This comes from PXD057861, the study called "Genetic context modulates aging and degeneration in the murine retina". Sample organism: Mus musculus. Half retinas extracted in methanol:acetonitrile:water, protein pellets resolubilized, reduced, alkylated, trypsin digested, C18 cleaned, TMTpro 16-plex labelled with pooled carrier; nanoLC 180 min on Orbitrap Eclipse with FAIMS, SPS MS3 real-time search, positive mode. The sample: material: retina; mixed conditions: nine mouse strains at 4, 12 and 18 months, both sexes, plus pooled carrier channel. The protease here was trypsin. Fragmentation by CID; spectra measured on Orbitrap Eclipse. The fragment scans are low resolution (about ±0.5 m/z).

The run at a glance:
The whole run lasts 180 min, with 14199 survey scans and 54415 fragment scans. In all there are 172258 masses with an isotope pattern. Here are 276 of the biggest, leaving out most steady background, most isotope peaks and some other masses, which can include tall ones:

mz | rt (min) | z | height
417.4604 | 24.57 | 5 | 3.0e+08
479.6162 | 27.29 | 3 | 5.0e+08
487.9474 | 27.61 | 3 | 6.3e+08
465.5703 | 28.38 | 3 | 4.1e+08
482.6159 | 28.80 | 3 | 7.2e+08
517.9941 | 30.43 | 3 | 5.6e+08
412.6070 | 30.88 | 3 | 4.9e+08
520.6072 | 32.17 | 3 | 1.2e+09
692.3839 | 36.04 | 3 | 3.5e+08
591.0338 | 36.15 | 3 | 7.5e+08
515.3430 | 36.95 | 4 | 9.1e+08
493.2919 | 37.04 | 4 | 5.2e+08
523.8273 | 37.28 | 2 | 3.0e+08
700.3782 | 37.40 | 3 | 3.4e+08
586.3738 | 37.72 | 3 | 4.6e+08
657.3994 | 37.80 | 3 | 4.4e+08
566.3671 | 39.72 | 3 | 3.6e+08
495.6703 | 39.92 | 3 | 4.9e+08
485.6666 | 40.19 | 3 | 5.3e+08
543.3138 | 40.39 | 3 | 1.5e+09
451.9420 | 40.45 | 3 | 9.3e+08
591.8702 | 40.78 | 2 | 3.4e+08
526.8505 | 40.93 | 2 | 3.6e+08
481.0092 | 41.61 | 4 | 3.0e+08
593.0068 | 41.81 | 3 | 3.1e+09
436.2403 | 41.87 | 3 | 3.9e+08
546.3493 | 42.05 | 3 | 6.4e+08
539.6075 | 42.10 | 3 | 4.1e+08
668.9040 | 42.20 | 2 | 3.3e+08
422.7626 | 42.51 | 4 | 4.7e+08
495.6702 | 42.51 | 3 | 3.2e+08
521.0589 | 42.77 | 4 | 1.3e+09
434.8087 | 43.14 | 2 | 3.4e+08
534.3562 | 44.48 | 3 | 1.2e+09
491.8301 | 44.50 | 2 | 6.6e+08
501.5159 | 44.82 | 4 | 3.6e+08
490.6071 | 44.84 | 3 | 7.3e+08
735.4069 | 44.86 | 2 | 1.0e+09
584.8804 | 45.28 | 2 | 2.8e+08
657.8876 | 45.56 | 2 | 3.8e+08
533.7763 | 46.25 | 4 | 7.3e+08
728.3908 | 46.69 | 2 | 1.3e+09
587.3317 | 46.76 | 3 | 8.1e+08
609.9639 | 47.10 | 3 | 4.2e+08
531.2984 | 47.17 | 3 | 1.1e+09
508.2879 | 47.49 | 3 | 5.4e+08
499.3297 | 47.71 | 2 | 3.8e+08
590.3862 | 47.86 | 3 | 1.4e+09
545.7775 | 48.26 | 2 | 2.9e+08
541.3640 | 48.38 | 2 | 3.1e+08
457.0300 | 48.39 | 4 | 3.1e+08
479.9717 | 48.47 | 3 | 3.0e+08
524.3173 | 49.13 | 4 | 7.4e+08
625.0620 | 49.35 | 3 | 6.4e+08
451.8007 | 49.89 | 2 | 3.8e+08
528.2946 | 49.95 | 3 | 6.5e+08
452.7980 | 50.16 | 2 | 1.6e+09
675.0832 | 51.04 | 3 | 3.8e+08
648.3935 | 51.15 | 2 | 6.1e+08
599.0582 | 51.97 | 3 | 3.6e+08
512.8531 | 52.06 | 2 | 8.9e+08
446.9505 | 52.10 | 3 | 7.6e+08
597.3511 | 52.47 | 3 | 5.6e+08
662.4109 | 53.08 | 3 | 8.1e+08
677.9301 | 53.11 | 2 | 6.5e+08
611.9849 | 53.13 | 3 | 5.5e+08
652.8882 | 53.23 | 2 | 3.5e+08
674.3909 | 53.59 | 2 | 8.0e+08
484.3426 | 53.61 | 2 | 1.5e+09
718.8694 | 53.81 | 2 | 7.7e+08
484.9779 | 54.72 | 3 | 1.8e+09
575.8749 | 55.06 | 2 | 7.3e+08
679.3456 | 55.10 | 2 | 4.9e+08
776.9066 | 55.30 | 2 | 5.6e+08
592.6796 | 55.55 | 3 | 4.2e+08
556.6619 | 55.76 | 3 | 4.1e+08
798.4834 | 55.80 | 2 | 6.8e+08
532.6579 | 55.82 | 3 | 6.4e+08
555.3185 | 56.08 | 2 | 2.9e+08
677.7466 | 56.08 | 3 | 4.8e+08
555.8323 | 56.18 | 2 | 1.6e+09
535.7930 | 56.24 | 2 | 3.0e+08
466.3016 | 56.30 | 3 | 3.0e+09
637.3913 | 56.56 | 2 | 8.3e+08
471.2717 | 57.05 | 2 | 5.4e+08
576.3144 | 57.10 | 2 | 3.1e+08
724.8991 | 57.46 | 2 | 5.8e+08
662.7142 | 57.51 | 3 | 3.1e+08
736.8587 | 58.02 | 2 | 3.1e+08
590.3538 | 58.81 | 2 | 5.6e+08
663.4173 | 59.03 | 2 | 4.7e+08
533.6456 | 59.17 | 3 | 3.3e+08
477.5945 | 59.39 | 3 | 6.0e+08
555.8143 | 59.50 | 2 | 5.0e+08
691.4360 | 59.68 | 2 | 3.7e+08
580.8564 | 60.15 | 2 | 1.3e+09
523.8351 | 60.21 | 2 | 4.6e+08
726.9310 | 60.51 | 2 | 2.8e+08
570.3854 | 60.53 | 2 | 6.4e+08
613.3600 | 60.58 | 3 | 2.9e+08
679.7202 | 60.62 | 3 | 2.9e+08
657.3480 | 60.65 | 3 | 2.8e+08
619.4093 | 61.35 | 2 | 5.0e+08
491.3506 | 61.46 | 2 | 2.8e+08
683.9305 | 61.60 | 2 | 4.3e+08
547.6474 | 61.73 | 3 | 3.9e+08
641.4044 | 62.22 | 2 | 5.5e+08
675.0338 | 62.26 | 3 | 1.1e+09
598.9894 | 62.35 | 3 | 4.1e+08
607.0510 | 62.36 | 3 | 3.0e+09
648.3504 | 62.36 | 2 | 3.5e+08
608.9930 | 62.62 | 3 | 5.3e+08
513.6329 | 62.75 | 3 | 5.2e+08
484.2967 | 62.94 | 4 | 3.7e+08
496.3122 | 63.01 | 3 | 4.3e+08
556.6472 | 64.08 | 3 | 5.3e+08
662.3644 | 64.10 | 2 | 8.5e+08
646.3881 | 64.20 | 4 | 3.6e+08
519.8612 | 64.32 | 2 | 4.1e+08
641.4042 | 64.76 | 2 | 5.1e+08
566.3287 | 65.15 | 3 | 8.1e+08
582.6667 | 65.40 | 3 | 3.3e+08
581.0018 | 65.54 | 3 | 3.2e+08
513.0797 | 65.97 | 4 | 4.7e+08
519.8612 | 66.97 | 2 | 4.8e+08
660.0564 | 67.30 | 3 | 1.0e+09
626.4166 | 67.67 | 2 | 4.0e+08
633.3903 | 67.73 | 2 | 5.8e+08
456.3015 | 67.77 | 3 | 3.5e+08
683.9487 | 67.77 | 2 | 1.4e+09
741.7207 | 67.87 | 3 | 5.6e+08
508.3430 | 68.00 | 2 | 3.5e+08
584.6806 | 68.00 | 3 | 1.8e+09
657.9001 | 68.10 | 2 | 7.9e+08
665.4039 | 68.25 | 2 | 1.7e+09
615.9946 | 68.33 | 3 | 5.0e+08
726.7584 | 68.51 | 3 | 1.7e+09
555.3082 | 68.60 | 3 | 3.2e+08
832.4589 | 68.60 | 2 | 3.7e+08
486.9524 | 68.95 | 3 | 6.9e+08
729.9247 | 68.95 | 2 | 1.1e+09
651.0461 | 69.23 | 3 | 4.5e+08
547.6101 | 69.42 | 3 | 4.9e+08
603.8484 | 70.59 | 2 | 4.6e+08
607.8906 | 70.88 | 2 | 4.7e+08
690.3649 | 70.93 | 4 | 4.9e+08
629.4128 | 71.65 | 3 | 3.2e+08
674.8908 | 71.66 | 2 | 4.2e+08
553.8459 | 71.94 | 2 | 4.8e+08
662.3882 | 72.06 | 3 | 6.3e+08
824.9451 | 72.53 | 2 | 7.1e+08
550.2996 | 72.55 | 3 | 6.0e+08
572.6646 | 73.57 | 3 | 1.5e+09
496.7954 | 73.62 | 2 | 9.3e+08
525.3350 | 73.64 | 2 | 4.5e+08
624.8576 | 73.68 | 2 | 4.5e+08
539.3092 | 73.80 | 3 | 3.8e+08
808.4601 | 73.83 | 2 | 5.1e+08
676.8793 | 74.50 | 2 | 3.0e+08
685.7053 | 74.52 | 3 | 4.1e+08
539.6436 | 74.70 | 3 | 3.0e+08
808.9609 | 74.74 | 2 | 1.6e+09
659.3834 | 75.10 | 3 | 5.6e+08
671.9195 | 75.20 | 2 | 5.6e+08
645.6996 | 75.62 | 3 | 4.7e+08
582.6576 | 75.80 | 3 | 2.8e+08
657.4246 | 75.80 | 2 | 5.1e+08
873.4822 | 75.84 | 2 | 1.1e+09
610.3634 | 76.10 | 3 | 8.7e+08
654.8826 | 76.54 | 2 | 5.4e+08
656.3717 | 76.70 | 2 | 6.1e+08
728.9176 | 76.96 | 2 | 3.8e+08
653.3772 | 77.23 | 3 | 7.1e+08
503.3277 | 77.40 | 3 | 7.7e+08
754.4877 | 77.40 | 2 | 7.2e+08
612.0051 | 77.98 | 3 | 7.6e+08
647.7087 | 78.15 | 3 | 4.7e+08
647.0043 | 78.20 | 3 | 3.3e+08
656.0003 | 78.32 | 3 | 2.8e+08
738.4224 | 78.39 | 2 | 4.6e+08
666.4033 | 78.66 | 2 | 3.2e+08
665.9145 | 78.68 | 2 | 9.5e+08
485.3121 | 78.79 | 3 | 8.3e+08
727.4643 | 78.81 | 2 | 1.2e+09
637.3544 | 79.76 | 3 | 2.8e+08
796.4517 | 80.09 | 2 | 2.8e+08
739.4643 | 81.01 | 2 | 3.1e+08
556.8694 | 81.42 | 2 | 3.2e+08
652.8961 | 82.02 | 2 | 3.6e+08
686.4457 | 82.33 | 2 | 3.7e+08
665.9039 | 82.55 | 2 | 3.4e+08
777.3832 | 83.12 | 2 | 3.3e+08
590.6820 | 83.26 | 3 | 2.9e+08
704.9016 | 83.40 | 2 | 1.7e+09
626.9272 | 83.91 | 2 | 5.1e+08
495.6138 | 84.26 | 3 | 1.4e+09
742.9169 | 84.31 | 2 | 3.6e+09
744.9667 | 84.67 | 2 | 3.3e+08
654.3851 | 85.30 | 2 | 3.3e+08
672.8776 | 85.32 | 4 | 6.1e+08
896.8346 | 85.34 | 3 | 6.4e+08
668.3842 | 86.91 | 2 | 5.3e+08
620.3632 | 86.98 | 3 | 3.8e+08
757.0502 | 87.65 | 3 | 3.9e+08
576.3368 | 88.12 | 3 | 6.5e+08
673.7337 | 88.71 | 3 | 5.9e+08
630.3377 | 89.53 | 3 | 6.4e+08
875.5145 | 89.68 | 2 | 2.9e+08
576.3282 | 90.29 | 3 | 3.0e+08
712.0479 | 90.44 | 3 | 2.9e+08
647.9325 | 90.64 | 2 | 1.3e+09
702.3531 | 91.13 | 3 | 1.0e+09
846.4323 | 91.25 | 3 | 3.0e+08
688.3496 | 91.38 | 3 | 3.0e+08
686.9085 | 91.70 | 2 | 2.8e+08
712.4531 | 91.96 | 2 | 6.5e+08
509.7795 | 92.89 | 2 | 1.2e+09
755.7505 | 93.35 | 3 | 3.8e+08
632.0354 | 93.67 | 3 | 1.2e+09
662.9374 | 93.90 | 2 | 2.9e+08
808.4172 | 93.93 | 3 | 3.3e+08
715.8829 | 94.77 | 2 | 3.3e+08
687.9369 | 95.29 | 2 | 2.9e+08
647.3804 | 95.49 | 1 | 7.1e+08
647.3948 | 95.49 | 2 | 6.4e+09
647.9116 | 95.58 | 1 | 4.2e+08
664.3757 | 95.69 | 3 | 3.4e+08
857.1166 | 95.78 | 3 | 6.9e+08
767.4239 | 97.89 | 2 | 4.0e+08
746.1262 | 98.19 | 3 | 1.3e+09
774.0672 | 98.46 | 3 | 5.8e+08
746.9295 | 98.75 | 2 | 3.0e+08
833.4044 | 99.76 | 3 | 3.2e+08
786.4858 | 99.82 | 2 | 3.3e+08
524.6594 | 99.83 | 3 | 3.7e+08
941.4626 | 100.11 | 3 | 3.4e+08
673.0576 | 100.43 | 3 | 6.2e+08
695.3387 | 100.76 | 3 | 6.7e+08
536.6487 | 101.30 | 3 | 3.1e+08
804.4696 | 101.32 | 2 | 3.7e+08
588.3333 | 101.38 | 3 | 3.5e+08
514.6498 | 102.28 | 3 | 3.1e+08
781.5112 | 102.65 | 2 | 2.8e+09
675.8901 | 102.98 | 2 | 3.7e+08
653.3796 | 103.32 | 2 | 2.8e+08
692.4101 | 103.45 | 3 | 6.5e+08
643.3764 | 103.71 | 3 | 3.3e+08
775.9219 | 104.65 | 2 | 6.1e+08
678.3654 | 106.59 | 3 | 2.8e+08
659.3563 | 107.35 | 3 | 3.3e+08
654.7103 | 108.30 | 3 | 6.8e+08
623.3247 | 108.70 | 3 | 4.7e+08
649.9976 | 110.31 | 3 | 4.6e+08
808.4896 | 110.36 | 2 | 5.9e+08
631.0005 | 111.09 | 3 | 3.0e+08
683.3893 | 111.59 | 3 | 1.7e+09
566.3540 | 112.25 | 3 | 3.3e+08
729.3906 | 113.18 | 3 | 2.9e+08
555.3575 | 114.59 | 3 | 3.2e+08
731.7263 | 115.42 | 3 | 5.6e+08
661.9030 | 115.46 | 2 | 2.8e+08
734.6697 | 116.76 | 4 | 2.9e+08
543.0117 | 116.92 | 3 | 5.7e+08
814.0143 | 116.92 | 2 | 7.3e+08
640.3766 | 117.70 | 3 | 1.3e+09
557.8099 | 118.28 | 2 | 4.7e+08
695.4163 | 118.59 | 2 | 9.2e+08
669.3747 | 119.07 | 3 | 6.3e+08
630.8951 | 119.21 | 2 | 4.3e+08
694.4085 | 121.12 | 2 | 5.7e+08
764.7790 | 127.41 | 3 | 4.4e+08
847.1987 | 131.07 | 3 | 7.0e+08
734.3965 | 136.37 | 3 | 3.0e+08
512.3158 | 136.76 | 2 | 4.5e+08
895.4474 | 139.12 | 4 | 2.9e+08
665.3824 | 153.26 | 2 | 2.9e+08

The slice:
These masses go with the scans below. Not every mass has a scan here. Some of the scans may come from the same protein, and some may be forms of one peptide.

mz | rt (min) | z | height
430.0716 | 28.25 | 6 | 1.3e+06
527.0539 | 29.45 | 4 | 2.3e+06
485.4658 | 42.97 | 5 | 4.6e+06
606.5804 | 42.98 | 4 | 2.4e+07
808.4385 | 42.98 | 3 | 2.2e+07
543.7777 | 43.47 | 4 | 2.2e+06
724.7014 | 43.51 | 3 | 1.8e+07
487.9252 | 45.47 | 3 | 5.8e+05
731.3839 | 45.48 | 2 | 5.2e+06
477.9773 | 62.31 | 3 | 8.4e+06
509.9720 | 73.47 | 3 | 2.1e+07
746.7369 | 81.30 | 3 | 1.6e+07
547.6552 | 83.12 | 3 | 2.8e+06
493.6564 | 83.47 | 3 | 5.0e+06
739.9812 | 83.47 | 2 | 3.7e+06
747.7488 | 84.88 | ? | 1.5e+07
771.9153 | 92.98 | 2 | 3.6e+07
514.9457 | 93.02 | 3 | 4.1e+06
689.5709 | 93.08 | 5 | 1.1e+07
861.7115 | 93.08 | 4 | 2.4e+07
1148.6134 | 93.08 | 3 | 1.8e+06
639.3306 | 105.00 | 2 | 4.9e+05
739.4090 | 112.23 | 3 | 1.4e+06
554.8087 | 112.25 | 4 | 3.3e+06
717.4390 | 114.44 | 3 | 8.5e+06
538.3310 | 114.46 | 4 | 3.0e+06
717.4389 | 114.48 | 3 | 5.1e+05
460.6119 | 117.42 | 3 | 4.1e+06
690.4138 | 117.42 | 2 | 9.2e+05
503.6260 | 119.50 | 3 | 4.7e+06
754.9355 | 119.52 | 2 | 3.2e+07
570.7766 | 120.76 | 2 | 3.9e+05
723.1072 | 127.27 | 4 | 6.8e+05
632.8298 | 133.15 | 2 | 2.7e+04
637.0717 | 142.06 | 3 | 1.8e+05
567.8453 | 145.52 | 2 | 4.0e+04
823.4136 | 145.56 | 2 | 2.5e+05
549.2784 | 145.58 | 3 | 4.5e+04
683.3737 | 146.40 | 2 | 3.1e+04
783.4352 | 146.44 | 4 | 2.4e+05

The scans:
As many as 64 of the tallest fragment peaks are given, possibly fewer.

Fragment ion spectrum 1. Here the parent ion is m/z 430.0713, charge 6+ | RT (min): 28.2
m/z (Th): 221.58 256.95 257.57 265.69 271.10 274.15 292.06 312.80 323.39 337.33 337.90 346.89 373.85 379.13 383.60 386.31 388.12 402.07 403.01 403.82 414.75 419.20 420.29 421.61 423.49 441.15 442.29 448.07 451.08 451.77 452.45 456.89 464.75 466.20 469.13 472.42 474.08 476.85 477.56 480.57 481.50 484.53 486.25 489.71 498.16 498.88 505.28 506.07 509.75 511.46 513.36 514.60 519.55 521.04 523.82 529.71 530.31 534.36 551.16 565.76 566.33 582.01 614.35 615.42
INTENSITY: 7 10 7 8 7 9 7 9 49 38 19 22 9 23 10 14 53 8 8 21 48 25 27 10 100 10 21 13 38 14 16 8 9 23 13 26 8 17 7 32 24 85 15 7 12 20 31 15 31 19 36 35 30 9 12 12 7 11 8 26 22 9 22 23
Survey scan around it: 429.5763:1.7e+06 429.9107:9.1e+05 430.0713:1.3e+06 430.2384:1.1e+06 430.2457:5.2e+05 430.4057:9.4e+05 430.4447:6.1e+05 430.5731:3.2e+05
Peaks accounted for: none made
Assignment: not identified

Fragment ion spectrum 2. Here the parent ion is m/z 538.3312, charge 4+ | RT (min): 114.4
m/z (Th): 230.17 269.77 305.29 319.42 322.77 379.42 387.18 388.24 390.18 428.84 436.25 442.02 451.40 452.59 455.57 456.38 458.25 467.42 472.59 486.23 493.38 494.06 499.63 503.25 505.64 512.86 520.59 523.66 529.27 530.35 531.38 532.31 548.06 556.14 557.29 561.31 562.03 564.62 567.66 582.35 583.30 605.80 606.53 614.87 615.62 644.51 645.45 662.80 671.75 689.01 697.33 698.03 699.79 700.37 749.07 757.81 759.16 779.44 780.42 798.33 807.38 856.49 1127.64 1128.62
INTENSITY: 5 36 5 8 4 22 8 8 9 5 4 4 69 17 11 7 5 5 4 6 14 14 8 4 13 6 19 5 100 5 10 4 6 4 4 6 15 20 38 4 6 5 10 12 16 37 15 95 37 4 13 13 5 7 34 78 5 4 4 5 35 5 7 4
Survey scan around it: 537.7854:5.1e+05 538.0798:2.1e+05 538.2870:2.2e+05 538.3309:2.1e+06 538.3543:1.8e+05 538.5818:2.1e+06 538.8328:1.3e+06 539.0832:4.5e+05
Peaks accounted for:
269.77: y2^2+
319.42: y3^2+
379.42: b4^2+
390.18: a1
451.40: y1
452.59: y1 isotope
493.38: b6^2+
529.27: b7^2+
531.38: b2
532.31: b2 isotope
548.06: y8^2+
564.62: b8^2+
583.30: y9^2+
614.87: b9^2+
644.51: b3
645.45: b3 isotope
662.80: b10-H2O^2+
671.75: b10^2+
697.33: y11^2+
757.81: b12^2+
807.38: b13^2+
1127.64: b8
1128.62: b8 isotope
Assignment: (+304.21)-LLLINNAATLGDVSK(+304.21)
Estimated confidence: very strong

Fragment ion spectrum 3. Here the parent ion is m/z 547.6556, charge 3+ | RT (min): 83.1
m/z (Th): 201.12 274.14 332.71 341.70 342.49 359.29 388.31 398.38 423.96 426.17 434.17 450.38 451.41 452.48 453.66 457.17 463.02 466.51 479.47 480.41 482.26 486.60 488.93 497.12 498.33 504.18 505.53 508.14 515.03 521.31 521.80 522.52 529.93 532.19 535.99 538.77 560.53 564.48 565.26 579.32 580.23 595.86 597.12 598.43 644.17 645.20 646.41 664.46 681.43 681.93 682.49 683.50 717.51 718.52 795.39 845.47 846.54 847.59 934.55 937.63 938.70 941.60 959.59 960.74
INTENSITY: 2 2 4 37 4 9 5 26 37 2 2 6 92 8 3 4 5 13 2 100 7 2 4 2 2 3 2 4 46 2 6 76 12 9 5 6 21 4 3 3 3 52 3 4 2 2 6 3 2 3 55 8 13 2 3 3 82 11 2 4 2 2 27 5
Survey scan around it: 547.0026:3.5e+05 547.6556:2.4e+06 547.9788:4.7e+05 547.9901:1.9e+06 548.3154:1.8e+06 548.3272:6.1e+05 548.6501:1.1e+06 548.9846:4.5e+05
Peaks accounted for:
341.70: y3^2+
359.29: b4^2+
398.38: y4^2+
423.96: b5^2+
451.41: y1
452.48: y1 isotope
463.02: y5^2+
480.41: b6^2+
498.33: y6^2+
522.52: y2
560.53: b7^2+
595.86: b8^2+
646.41: b3
664.46: y3-H2O
682.49: y3
683.50: y3 isotope
717.51: b4
718.52: b4 isotope
846.54: b5
847.59: b5 isotope
941.60: b6-H2O
959.59: b6
960.74: b6 isotope
Assignment: (+304.21)-VELAEIC(+57.02)AK(+304.21)
Estimated confidence: very strong

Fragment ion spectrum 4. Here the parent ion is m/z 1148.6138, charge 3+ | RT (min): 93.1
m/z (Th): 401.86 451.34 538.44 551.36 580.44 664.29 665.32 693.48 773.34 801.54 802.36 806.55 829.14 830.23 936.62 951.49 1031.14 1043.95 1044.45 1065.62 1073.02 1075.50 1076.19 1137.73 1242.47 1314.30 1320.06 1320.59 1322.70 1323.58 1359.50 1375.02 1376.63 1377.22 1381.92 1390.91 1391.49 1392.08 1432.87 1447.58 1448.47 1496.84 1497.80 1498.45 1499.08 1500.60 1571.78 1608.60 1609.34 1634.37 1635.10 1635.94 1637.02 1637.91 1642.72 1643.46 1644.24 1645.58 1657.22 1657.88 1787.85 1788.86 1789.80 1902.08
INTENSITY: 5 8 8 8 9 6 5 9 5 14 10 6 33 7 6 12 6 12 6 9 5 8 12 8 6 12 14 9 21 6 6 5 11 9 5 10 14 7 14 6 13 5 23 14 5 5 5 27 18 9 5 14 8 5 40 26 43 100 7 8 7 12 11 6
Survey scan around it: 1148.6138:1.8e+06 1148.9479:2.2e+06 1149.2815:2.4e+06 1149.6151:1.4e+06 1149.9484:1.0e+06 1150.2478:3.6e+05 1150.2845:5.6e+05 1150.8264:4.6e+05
Peaks accounted for:
451.34: y1
538.44: b6^2+
551.36: b2
580.44: y2
664.29: b3
693.48: y3
801.54: b4 or b11^2+
806.55: y4
829.14: y8^2+
1043.95: y12^2+
1075.50: b6
1320.06: b17^2+
1376.63: b18^2+
1381.92: y18-H2O^2+
1390.91: y18^2+
1432.87: b19^2+
1447.58: y19^2+
1496.84: y20^2+
1787.85: b13
Assignment: (+304.21)-FVIHC(+57.02)NSPVWGADK(+304.21)C(+57.02)EELLEK(+304.21)
Estimated confidence: very strong

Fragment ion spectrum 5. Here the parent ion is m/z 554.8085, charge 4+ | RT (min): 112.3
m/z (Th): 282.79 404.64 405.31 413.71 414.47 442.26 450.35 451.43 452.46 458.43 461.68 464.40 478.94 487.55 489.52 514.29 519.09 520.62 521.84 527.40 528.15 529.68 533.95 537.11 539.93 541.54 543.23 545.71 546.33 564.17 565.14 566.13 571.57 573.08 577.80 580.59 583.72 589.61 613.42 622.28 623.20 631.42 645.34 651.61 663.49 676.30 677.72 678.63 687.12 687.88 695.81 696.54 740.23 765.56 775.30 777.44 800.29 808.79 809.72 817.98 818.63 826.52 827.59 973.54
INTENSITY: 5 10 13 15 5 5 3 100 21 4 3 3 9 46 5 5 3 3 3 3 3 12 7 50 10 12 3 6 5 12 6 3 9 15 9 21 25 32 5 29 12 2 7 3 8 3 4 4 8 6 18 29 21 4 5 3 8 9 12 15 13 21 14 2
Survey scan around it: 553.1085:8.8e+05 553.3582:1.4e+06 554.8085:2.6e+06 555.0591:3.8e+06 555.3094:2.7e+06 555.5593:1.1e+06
Peaks accounted for:
451.43: y1
452.46: y1 isotope
478.94: y6^2+
487.55: b6^2+
489.52: b2
529.68: y7^2+
537.11: b7^2+
571.57: b8-H2O^2+
573.08: y8^2+
580.59: b8^2+
651.61: y3
663.49: b4
695.81: y10^2+
740.23: b11^2+
777.44: y11^2+
817.98: b13-H2O^2+
826.52: b5
827.59: b5 isotope
973.54: b6
Assignment: (+304.21)-AISSYFVSTMSSSIK(+304.21)
Estimated confidence: very strong

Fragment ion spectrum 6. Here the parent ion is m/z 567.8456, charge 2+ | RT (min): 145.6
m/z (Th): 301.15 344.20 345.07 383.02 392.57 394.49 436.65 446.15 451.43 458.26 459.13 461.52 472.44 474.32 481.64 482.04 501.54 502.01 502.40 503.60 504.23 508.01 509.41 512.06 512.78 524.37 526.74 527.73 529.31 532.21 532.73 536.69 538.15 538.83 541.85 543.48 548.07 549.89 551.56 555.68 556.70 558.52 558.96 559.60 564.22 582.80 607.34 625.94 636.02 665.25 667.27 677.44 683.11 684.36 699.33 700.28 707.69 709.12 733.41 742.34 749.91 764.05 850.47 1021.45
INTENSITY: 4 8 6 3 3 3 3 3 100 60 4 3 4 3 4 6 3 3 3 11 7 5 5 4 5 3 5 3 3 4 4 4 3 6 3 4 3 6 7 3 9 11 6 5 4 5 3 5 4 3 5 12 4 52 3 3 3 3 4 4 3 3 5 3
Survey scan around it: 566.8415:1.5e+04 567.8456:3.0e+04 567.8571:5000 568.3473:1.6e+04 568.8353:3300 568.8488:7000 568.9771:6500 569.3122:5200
Peaks accounted for: none made
Assignment: no peptide assigned

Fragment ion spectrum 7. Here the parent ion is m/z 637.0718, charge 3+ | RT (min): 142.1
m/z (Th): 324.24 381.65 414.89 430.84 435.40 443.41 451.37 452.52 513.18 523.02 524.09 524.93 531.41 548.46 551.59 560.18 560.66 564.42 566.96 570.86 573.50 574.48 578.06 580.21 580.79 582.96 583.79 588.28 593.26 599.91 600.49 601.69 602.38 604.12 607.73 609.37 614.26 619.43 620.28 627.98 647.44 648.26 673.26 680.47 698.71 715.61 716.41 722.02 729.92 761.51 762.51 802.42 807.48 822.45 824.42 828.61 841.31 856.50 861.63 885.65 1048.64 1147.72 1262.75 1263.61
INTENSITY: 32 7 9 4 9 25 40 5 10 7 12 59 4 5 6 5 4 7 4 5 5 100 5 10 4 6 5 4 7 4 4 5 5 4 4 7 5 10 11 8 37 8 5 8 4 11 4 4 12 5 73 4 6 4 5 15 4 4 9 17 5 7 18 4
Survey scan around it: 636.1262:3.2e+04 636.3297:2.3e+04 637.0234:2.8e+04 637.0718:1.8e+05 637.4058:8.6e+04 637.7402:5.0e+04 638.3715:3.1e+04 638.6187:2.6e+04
Peaks accounted for:
324.24: y3^2+
414.89: b5^2+
443.41: b6^2+
451.37: y1
452.52: y1 isotope
513.18: y6^2+
524.93: b7^2+
531.41: b2
574.48: a3 or b8^2+
602.38: b3
647.44: y3
648.26: y3 isotope
680.47: b10^2+
715.61: b4
716.41: b4 isotope
729.92: b11^2+
762.51: y4
828.61: b5
861.63: y5
885.65: b6
1048.64: b7
1147.72: b8
1262.75: b9
1263.61: b9 isotope
Assignment: (+304.21)-ILALIGYVDPVK(+304.21)
Estimated confidence: very strong

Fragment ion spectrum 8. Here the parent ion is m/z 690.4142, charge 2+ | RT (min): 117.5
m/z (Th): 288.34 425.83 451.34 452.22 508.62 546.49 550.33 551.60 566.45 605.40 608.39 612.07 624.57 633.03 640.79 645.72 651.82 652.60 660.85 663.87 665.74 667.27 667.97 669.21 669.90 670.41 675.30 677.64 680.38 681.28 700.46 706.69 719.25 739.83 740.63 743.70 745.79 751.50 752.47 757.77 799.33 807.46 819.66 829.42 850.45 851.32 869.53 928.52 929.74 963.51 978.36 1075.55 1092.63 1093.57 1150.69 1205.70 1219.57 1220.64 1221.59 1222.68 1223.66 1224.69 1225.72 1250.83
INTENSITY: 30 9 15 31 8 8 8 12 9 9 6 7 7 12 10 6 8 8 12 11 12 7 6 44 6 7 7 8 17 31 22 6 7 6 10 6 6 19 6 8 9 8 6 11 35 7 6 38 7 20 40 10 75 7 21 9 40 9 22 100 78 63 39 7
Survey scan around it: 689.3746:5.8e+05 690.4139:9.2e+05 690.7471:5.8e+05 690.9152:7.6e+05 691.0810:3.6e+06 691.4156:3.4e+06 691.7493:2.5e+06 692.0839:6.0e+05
Peaks accounted for:
288.34: y2
452.22: b1
680.38: b3
681.28: precursor-H2O^2+
700.46: y6
751.50: b4
752.47: b4 isotope
829.42: y7
850.45: b5
851.32: b5 isotope
928.52: y8
963.51: b6
1092.63: b7
1093.57: b7 isotope
1205.70: b8
Assignment: (+304.21)-FVEAVLELR
Estimated confidence: very strong

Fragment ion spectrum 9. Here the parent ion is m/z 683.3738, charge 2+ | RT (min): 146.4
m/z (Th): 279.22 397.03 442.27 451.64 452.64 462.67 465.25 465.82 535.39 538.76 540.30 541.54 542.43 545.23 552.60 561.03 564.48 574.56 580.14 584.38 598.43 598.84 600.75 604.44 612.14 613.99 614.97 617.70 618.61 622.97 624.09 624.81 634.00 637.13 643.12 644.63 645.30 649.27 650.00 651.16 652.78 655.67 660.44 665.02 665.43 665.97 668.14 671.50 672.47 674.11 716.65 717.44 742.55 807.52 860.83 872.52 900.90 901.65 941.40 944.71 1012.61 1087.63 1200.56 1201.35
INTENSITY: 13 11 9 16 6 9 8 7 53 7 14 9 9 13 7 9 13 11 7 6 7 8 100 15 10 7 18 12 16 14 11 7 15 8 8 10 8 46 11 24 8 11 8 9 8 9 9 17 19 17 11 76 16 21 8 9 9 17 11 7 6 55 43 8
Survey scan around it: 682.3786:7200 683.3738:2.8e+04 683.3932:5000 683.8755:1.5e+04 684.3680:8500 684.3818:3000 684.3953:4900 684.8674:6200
Peaks accounted for:
279.22: y2
465.25: y3
604.44: b3
649.27: y5
717.44: b4
901.65: b6
1087.63: b7
1200.56: b8
Assignment: (+304.21)-LGELPSWIM(+15.99)
Estimated confidence: very strong

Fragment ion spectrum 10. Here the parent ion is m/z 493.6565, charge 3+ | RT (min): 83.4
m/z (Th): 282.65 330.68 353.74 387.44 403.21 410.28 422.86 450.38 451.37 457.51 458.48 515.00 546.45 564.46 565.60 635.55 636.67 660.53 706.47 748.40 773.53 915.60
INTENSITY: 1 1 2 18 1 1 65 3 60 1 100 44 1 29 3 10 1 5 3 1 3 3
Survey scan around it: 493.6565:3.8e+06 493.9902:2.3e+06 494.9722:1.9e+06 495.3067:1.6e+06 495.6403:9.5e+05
Peaks accounted for:
353.74: y4^2+
387.44: b5^2+
422.86: b6^2+
451.37: y1
458.48: b7^2+
515.00: b8^2+
564.46: y2
565.60: y2 isotope
635.55: y3
636.67: y3 isotope
660.53: b4
706.47: y4
773.53: b5
915.60: b7
Assignment: (+304.21)-VNAAIAAIK(+304.21)
Estimated confidence: very strong

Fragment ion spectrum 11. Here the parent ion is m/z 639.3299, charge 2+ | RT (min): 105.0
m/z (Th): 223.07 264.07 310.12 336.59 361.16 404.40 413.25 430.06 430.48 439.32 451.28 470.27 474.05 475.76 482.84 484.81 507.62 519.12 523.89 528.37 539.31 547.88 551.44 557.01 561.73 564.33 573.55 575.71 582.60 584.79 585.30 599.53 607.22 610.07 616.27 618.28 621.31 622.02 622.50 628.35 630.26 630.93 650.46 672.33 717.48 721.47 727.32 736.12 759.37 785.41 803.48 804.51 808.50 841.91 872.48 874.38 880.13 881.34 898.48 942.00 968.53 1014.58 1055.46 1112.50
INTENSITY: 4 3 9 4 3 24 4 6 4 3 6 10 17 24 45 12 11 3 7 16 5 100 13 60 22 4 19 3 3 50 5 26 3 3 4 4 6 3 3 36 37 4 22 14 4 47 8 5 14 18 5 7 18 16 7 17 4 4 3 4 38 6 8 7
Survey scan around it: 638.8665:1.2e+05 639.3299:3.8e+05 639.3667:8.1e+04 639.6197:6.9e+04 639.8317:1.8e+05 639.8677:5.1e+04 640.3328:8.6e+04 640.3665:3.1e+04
Peaks accounted for:
223.07: y2
310.12: y3
404.40: b1
470.27: y4
539.31: y5-H2O
551.44: b2
628.35: y6
630.26: precursor-H2O^2+
650.46: b3
721.47: b4
727.32: y7
808.50: b5
874.38: y8
968.53: b6
1055.46: b7
1112.50: b8
Assignment: (+304.21)-VFVASC(+57.02)SGF
Estimated confidence: very strong

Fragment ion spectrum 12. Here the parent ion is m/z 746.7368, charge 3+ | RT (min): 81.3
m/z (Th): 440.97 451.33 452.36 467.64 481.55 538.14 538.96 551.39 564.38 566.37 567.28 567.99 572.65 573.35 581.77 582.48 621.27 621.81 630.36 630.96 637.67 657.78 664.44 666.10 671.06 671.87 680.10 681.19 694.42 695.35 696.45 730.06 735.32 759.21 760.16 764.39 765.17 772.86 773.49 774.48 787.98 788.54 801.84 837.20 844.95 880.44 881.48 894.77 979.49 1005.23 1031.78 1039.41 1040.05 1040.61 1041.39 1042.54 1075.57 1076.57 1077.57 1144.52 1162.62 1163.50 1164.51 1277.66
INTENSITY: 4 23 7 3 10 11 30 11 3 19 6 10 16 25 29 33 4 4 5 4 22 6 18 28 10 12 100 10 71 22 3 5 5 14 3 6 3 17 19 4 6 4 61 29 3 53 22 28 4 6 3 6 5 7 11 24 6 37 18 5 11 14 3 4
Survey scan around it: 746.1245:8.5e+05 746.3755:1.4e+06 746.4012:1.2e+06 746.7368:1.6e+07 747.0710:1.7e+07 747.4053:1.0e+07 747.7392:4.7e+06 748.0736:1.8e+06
Relative to scan 4, the neutral mass is about 1205.63 Da lighter. Shared peaks include that scan's b2, b3, b6 and y1. Shifted by that mass, divided by the ion's charge: that scan's y18^2+ to 787.98 (y11^2+ here).
Peaks accounted for:
451.33: y1
481.55: b5^2+
538.96: y7^2+
551.39: b2
566.37: y2
567.28: y2 isotope
581.77: b7^2+
582.48: y8^2+
664.44: b3
671.06: b9-H2O^2+
680.10: b9^2+
694.42: y4
695.35: y4 isotope
772.86: b10^2+
787.98: y11^2+
801.84: b11^2+
837.20: b12^2+
880.44: y5
881.48: y5 isotope
894.77: b13^2+
979.49: y6
1075.57: b6
1076.57: y7
1077.57: y7 isotope
1162.62: b7
1163.50: y8
1164.51: y8 isotope
1277.66: y9
Assignment: (+304.21)-FVIHC(+57.02)NSPVWGADK(+304.21)
Estimated confidence: very strong

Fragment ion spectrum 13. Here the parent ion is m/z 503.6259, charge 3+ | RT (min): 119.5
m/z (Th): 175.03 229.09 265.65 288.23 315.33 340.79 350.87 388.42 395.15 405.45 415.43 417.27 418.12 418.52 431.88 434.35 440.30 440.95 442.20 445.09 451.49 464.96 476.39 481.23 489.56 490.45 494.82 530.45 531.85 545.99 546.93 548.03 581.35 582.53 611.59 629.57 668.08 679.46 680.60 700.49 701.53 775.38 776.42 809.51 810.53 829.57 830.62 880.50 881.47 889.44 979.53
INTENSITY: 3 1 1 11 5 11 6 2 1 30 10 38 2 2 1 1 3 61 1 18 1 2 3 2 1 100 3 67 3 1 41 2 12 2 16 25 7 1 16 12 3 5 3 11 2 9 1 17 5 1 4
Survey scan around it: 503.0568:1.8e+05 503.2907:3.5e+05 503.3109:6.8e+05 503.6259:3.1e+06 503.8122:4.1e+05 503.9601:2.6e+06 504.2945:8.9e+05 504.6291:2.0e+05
Compared with scan 8, this peptide measures about 129.04 Da heavier. Recurring here: scan 8's y2, y6 and y7. Shifted by that mass: that scan's b1 to 581.35 (b2 here), b3 to 809.51 (b4 here), b4 to 880.50 (b5 here), b5 to 979.53 (b6 here).
Peaks accounted for:
175.03: y1
288.23: y2
315.33: y5^2+
340.79: b3^2+
350.87: y6^2+
405.45: b4^2+
415.43: y7^2+
417.27: y3
418.12: y3 isotope
434.35: b1
440.95: b5^2+
490.45: b6^2+
530.45: y4
546.93: b7^2+
581.35: b2
582.53: b2 isotope
611.59: b8^2+
629.57: y5
668.08: b9^2+
680.60: b3
700.49: y6
701.53: y6 isotope
809.51: b4
810.53: b4 isotope
829.57: y7
830.62: y7 isotope
880.50: b5
881.47: b5 isotope
979.53: b6
Assignment: (+304.21)-EFVEAVLELR
Estimated confidence: very strong

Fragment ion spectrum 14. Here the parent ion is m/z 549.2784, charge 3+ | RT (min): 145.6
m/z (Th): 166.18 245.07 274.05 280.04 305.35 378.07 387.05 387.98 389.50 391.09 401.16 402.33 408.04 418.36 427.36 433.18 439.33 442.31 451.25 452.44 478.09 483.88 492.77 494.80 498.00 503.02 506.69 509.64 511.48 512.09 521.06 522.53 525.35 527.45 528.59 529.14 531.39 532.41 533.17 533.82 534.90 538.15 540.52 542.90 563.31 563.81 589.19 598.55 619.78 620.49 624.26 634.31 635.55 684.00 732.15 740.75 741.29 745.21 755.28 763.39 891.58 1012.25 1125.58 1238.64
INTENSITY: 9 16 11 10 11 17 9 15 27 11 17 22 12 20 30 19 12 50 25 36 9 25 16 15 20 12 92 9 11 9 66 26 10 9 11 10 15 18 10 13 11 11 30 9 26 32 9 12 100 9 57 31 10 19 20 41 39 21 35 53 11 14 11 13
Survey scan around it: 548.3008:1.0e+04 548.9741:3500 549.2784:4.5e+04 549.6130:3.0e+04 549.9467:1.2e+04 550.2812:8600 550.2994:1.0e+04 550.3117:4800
Peaks accounted for:
166.18: y1
280.04: y2
391.09: y3-NH3
408.04: y3
433.18: b5-H2O^2+
442.31: b5^2+
506.69: b6^2+
521.06: y4
563.31: b7^2+
619.78: b8^2+
624.26: b3
634.31: y5
684.00: b9^2+
740.75: b10^2+
755.28: b4
763.39: y6
1125.58: b7
1238.64: b8
Assignment: (+304.21)-FGDMQEIIQNF
Estimated confidence: very strong

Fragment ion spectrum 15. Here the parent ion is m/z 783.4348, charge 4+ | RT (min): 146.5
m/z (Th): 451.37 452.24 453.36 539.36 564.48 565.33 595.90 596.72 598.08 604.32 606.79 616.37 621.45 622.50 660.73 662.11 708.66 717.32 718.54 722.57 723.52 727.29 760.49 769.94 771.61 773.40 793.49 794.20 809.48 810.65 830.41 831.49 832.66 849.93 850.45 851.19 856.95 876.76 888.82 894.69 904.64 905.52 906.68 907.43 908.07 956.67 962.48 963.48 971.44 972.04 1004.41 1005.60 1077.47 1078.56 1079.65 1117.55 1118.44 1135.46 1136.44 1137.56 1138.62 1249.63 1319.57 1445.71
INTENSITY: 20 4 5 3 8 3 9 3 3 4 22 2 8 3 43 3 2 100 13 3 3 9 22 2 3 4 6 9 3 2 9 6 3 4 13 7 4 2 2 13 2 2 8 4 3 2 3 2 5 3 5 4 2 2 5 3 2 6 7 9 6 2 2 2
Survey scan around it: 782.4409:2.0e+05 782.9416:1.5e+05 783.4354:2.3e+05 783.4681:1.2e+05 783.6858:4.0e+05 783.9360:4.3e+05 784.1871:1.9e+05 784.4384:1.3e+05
Peaks accounted for:
451.37: y1
452.24: y1 isotope
564.48: y2
565.33: y2 isotope
595.90: b9^2+
604.32: b3
621.45: y3
622.50: y3 isotope
660.73: b10^2+
717.32: b11^2+
722.57: y4
793.49: y12^2+
809.48: y5
850.45: y13^2+
906.68: y14^2+
956.67: y6
962.48: b7
1077.47: b8
1319.57: b10
Assignment: (+304.21)-GIETGAEDLEILPNGLTFFSTGLK(+304.21)
Estimated confidence: strong

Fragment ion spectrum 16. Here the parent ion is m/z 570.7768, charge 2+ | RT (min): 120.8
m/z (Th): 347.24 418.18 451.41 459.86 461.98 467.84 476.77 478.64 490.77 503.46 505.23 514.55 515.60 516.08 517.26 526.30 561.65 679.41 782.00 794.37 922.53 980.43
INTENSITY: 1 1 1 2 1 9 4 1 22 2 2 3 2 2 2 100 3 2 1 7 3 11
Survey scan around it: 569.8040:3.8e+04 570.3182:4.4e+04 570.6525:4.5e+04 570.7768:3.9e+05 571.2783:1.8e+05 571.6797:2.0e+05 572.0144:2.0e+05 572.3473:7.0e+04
Peaks accounted for:
347.24: y3
561.65: precursor-H2O^2+
679.41: b3
794.37: b4
980.43: b5
Assignment: (+304.21)-GWMDWAA
Estimated confidence: moderate

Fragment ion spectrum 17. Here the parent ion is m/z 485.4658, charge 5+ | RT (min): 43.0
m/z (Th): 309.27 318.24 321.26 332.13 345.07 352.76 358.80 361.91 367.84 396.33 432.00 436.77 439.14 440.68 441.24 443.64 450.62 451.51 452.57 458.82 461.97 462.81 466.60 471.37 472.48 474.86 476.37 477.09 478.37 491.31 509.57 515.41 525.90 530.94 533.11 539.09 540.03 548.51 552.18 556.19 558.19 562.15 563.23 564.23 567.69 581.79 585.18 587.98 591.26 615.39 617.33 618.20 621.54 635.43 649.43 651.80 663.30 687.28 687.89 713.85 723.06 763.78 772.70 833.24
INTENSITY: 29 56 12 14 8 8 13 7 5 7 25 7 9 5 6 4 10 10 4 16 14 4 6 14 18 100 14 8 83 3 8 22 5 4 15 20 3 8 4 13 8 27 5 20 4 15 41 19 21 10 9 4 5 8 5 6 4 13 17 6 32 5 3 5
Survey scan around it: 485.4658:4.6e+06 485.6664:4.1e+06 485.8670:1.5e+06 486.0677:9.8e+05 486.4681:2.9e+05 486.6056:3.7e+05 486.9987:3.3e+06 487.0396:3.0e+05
Peaks accounted for:
318.24: y3^2+
491.31: b2
562.15: b3
563.23: b3 isotope
564.23: y14^3+
635.43: y3
651.80: b10^2+
663.30: b4
687.28: b11^2+
723.06: b12^2+
Assignment: (+304.21)-GEATAERPGEAAVASSPSK(+304.21)
Estimated confidence: very strong

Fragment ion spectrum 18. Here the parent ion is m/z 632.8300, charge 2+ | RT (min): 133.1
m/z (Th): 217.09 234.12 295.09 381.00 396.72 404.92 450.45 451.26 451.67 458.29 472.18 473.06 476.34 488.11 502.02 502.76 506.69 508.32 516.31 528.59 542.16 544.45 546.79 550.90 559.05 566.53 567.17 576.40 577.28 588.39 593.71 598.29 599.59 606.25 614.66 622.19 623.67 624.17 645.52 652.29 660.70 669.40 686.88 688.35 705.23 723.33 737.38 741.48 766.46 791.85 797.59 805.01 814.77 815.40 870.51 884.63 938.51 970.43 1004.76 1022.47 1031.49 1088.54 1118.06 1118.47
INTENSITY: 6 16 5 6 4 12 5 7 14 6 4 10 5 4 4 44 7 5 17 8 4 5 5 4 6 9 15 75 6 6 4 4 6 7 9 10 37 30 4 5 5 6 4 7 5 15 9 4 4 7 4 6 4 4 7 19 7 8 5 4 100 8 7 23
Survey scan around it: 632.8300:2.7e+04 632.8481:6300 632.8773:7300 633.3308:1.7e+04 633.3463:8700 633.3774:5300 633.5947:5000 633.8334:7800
Peaks accounted for:
217.09: y2-NH3
234.12: y2
381.00: y3
622.19: b3
623.67: precursor-H2O^2+
737.38: b4
884.63: b5
1031.49: b6
1118.47: b7
Assignment: (+304.21)-AFVDFFSQ
Estimated confidence: strong

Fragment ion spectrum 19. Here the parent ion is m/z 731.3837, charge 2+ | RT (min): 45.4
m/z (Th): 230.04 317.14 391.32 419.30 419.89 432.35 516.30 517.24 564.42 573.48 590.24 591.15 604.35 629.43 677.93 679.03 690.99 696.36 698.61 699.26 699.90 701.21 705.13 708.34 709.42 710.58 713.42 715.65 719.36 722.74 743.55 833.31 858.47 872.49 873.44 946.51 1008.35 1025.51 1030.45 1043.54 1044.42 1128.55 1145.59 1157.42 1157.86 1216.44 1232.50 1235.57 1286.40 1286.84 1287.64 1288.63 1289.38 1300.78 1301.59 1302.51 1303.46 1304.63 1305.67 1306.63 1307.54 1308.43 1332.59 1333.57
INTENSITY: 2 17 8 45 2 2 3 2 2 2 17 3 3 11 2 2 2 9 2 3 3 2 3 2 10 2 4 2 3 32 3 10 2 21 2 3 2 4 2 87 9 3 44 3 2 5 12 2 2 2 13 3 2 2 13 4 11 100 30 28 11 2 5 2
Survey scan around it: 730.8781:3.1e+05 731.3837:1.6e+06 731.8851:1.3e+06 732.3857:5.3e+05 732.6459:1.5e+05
Peaks accounted for:
317.14: y3
391.32: a1
419.30: b1
516.30: b2
590.24: y6
591.15: y6 isotope
629.43: b3
719.36: y7
722.74: precursor-H2O^2+
743.55: b4
833.31: y8
872.49: b5
873.44: b5 isotope
946.51: y9
1025.51: y10-H2O
1030.45: b7
1043.54: y10
1044.42: y10 isotope
1128.55: b8-NH3
1145.59: b8
1287.64: b10
1288.63: b10 isotope
Assignment: (+304.21)-NPLNEGTDAAR
Estimated confidence: very strong

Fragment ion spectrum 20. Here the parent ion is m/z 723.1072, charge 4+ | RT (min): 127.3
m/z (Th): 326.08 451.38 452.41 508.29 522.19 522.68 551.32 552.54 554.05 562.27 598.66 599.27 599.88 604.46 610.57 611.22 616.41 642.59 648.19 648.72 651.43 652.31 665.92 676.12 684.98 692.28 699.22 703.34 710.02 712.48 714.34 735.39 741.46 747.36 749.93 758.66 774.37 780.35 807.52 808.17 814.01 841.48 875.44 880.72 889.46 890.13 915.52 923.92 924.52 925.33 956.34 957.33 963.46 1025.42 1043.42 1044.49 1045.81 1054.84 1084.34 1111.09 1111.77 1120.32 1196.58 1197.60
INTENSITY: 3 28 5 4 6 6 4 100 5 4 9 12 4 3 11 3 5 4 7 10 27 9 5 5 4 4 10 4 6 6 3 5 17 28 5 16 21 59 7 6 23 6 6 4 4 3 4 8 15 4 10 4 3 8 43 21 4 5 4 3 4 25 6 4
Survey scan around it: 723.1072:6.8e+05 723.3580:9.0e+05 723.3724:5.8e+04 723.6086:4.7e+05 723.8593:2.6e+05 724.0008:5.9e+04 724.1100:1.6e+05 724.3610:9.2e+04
Peaks accounted for:
451.38: y1
452.41: y1 isotope
552.54: y2
599.27: b8^2+
651.43: y3
652.31: y3 isotope
684.98: b10^2+
712.48: b3
758.66: b11^2+
841.48: b4
875.44: y13^2+
889.46: b13^2+
923.92: y14^2+
956.34: b5
957.33: b5 isotope
1043.42: b6
1044.49: b6 isotope
1120.32: b17^2+
Assignment: (+304.21)-EYDEDSPGGNFDFFSNLVTK(+304.21)
Estimated confidence: strong

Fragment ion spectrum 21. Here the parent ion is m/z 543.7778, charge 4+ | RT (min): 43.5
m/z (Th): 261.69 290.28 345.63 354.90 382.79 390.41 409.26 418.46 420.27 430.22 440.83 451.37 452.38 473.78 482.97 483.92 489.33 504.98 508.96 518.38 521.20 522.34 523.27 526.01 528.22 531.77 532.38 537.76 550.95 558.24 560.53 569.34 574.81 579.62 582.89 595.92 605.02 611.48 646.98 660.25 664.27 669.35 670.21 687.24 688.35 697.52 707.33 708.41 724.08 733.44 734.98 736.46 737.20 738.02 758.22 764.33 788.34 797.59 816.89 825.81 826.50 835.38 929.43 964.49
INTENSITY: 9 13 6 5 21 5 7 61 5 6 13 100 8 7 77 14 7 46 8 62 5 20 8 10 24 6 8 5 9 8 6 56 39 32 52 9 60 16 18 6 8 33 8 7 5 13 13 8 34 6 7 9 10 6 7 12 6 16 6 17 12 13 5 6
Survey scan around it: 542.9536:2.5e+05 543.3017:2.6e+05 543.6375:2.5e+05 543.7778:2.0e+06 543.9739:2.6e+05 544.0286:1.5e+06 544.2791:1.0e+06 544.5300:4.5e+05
Peaks accounted for:
261.69: y2^2+
290.28: y3^2+
382.79: b5^2+
390.41: y5^2+
440.83: y6^2+
451.37: y1
452.38: y1 isotope
504.98: y8^2+
518.38: b8^2+
521.20: b2
522.34: y2
523.27: y2 isotope
569.34: y9^2+
582.89: b9^2+
595.92: y10-H2O^2+
605.02: y10^2+
611.48: b10^2+
646.98: b11^2+
669.35: y11^2+
697.52: b12^2+
707.33: b4
708.41: y4
724.08: b13-H2O^2+
764.33: b5
797.59: b14^2+
816.89: b15-H2O^2+
825.81: b15^2+
826.50: y15^2+
835.38: b6
964.49: b7
Assignment: (+304.21)-ESGEGAEAEGATAEGAK(+304.21)
Estimated confidence: very strong

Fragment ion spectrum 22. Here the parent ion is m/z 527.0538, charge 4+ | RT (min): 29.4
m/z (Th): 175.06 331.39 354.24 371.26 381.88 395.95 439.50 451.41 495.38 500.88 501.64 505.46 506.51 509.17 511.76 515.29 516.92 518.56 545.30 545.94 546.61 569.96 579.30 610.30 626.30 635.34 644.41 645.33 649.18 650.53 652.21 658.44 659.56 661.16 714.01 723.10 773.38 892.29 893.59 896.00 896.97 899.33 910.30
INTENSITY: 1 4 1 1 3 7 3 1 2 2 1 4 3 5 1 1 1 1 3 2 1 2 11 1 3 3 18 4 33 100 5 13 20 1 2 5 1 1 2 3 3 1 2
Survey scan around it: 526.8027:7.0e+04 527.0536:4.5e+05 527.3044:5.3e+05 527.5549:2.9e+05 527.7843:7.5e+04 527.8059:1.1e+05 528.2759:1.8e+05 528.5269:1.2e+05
Peaks accounted for:
331.39: b3^2+
395.95: b4^2+
439.50: y9^3+
505.46: b2
545.30: y7^2+
644.41: b3-NH3 or b12^3+
658.44: y9^2+
714.01: y10-H2O^2+
723.10: y10^2+
Assignment: (+304.21)-AEREPEASQK(+304.21)PVR
Estimated confidence: very strong

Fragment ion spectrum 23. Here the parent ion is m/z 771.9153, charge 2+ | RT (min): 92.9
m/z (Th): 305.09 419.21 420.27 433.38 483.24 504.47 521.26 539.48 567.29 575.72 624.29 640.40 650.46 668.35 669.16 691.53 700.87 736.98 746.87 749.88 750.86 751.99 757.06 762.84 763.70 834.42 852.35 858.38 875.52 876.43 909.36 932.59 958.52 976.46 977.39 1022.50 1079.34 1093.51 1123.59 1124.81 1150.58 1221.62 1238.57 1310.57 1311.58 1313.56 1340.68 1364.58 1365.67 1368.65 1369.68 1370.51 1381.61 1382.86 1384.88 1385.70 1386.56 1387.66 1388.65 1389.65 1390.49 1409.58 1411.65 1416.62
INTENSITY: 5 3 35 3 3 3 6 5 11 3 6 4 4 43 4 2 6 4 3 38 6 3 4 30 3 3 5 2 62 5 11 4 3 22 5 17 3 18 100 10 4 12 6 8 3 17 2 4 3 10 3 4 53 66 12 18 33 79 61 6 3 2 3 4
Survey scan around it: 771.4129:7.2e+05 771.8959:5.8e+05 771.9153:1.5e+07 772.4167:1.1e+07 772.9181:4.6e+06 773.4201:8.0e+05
Peaks accounted for:
305.09: y2-NH3
420.27: b1
521.26: y5
567.29: b2
640.40: a3
650.46: b3-H2O
668.35: b3
669.16: b3 isotope
762.84: precursor-H2O^2+
834.42: b5-H2O
852.35: b5
858.38: y9-NH3
875.52: y9
876.43: y9 isotope
909.36: b6
958.52: y10-H2O
976.46: y10
977.39: y10 isotope
1022.50: b7
1093.51: b8
1123.59: y11
1150.58: b9
1221.62: b10
1340.68: a11
1368.65: b11
1369.68: b11 isotope
Assignment: (+304.21)-DFTPSGIAGAFR
Estimated confidence: very strong

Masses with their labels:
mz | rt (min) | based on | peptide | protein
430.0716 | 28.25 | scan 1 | no label | -
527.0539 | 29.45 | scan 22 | (+304.21)-AEREPEASQK(+304.21)PVR | Epb41
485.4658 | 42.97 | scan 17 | (+304.21)-GEATAERPGEAAVASSPSK(+304.21) | Marcks
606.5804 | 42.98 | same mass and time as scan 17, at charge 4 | (+304.21)-GEATAERPGEAAVASSPSK(+304.21) | Marcks
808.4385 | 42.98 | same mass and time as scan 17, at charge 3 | (+304.21)-GEATAERPGEAAVASSPSK(+304.21) | Marcks
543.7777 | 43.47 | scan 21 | (+304.21)-ESGEGAEAEGATAEGAK(+304.21) | Marcks
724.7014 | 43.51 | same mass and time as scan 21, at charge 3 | (+304.21)-ESGEGAEAEGATAEGAK(+304.21) | Marcks
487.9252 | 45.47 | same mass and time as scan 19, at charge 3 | (+304.21)-NPLNEGTDAAR | Syngr1
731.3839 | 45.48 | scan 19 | (+304.21)-NPLNEGTDAAR | Syngr1
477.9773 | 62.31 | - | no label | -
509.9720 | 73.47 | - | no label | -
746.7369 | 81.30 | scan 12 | (+304.21)-FVIHC(+57.02)NSPVWGADK(+304.21) | Macroh2a1
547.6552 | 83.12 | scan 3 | (+304.21)-VELAEIC(+57.02)AK(+304.21) | Galk2
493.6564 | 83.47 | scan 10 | (+304.21)-VNAAIAAIK(+304.21) | Tuba4a
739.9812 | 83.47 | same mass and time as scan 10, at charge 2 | (+304.21)-VNAAIAAIK(+304.21) | Tuba4a
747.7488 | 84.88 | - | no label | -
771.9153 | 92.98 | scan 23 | (+304.21)-DFTPSGIAGAFR | Atp5mf
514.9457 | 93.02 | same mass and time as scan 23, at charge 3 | (+304.21)-DFTPSGIAGAFR | Atp5mf
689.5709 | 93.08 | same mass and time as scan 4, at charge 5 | (+304.21)-FVIHC(+57.02)NSPVWGADK(+304.21)C(+57.02)EELLEK(+304.21) | Macroh2a1
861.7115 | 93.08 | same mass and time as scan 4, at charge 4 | (+304.21)-FVIHC(+57.02)NSPVWGADK(+304.21)C(+57.02)EELLEK(+304.21) | Macroh2a1
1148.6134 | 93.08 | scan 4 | (+304.21)-FVIHC(+57.02)NSPVWGADK(+304.21)C(+57.02)EELLEK(+304.21) | Macroh2a1
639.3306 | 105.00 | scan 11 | (+304.21)-VFVASC(+57.02)SGF | Sh3bgrl2
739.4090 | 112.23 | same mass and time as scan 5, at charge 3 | (+304.21)-AISSYFVSTMSSSIK(+304.21) | Macroh2a1
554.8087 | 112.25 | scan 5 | (+304.21)-AISSYFVSTMSSSIK(+304.21) | Macroh2a1
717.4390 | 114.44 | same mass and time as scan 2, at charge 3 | (+304.21)-LLLINNAATLGDVSK(+304.21) | Spr
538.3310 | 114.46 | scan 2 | (+304.21)-LLLINNAATLGDVSK(+304.21) | Spr
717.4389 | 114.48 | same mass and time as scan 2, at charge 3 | (+304.21)-LLLINNAATLGDVSK(+304.21) | Spr
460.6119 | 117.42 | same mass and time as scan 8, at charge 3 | (+304.21)-FVEAVLELR | Macroh2a1
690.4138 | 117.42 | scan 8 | (+304.21)-FVEAVLELR | Macroh2a1
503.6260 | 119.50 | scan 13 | (+304.21)-EFVEAVLELR | Macroh2a1
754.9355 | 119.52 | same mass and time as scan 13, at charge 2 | (+304.21)-EFVEAVLELR | Macroh2a1
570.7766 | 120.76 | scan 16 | (+304.21)-GWMDWAA (uncertain) | Ndrg2 (or a close relative), if the peptide is right
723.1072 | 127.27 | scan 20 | (+304.21)-EYDEDSPGGNFDFFSNLVTK(+304.21) | Sdr39u1
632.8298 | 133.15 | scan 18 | (+304.21)-AFVDFFSQ | Hsd17b12
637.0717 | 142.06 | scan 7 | (+304.21)-ILALIGYVDPVK(+304.21) | Pnpla8
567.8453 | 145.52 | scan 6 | no label | -
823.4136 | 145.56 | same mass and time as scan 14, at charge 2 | (+304.21)-FGDMQEIIQNF | Ndrg2
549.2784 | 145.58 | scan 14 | (+304.21)-FGDMQEIIQNF | Ndrg2
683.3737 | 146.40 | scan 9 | (+304.21)-LGELPSWIM(+15.99) | Atp5mf
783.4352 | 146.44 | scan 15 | (+304.21)-GIETGAEDLEILPNGLTFFSTGLK(+304.21) | Pon1

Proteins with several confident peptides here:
- Scans 4, 5, 8, 12 and 13: 5 peptides of Core histone macro-H2A.1 (Macroh2a1, Q9QZQ8). These scans cover residues 237-246, 269-289 and 330-344 of its 369 residues.
- Scans 9 and 23: 2 peptides of ATP synthase F(0) complex subunit f, mitochondrial (Atp5mf, P56135). These scans cover residues 17-25 and 28-39 of its 88 residues.
- Scans 17 and 21: 2 peptides of Myristoylated alanine-rich C-kinase substrate (Marcks, P26645). These scans cover residues 12-30 and 170-186 of its 309 residues.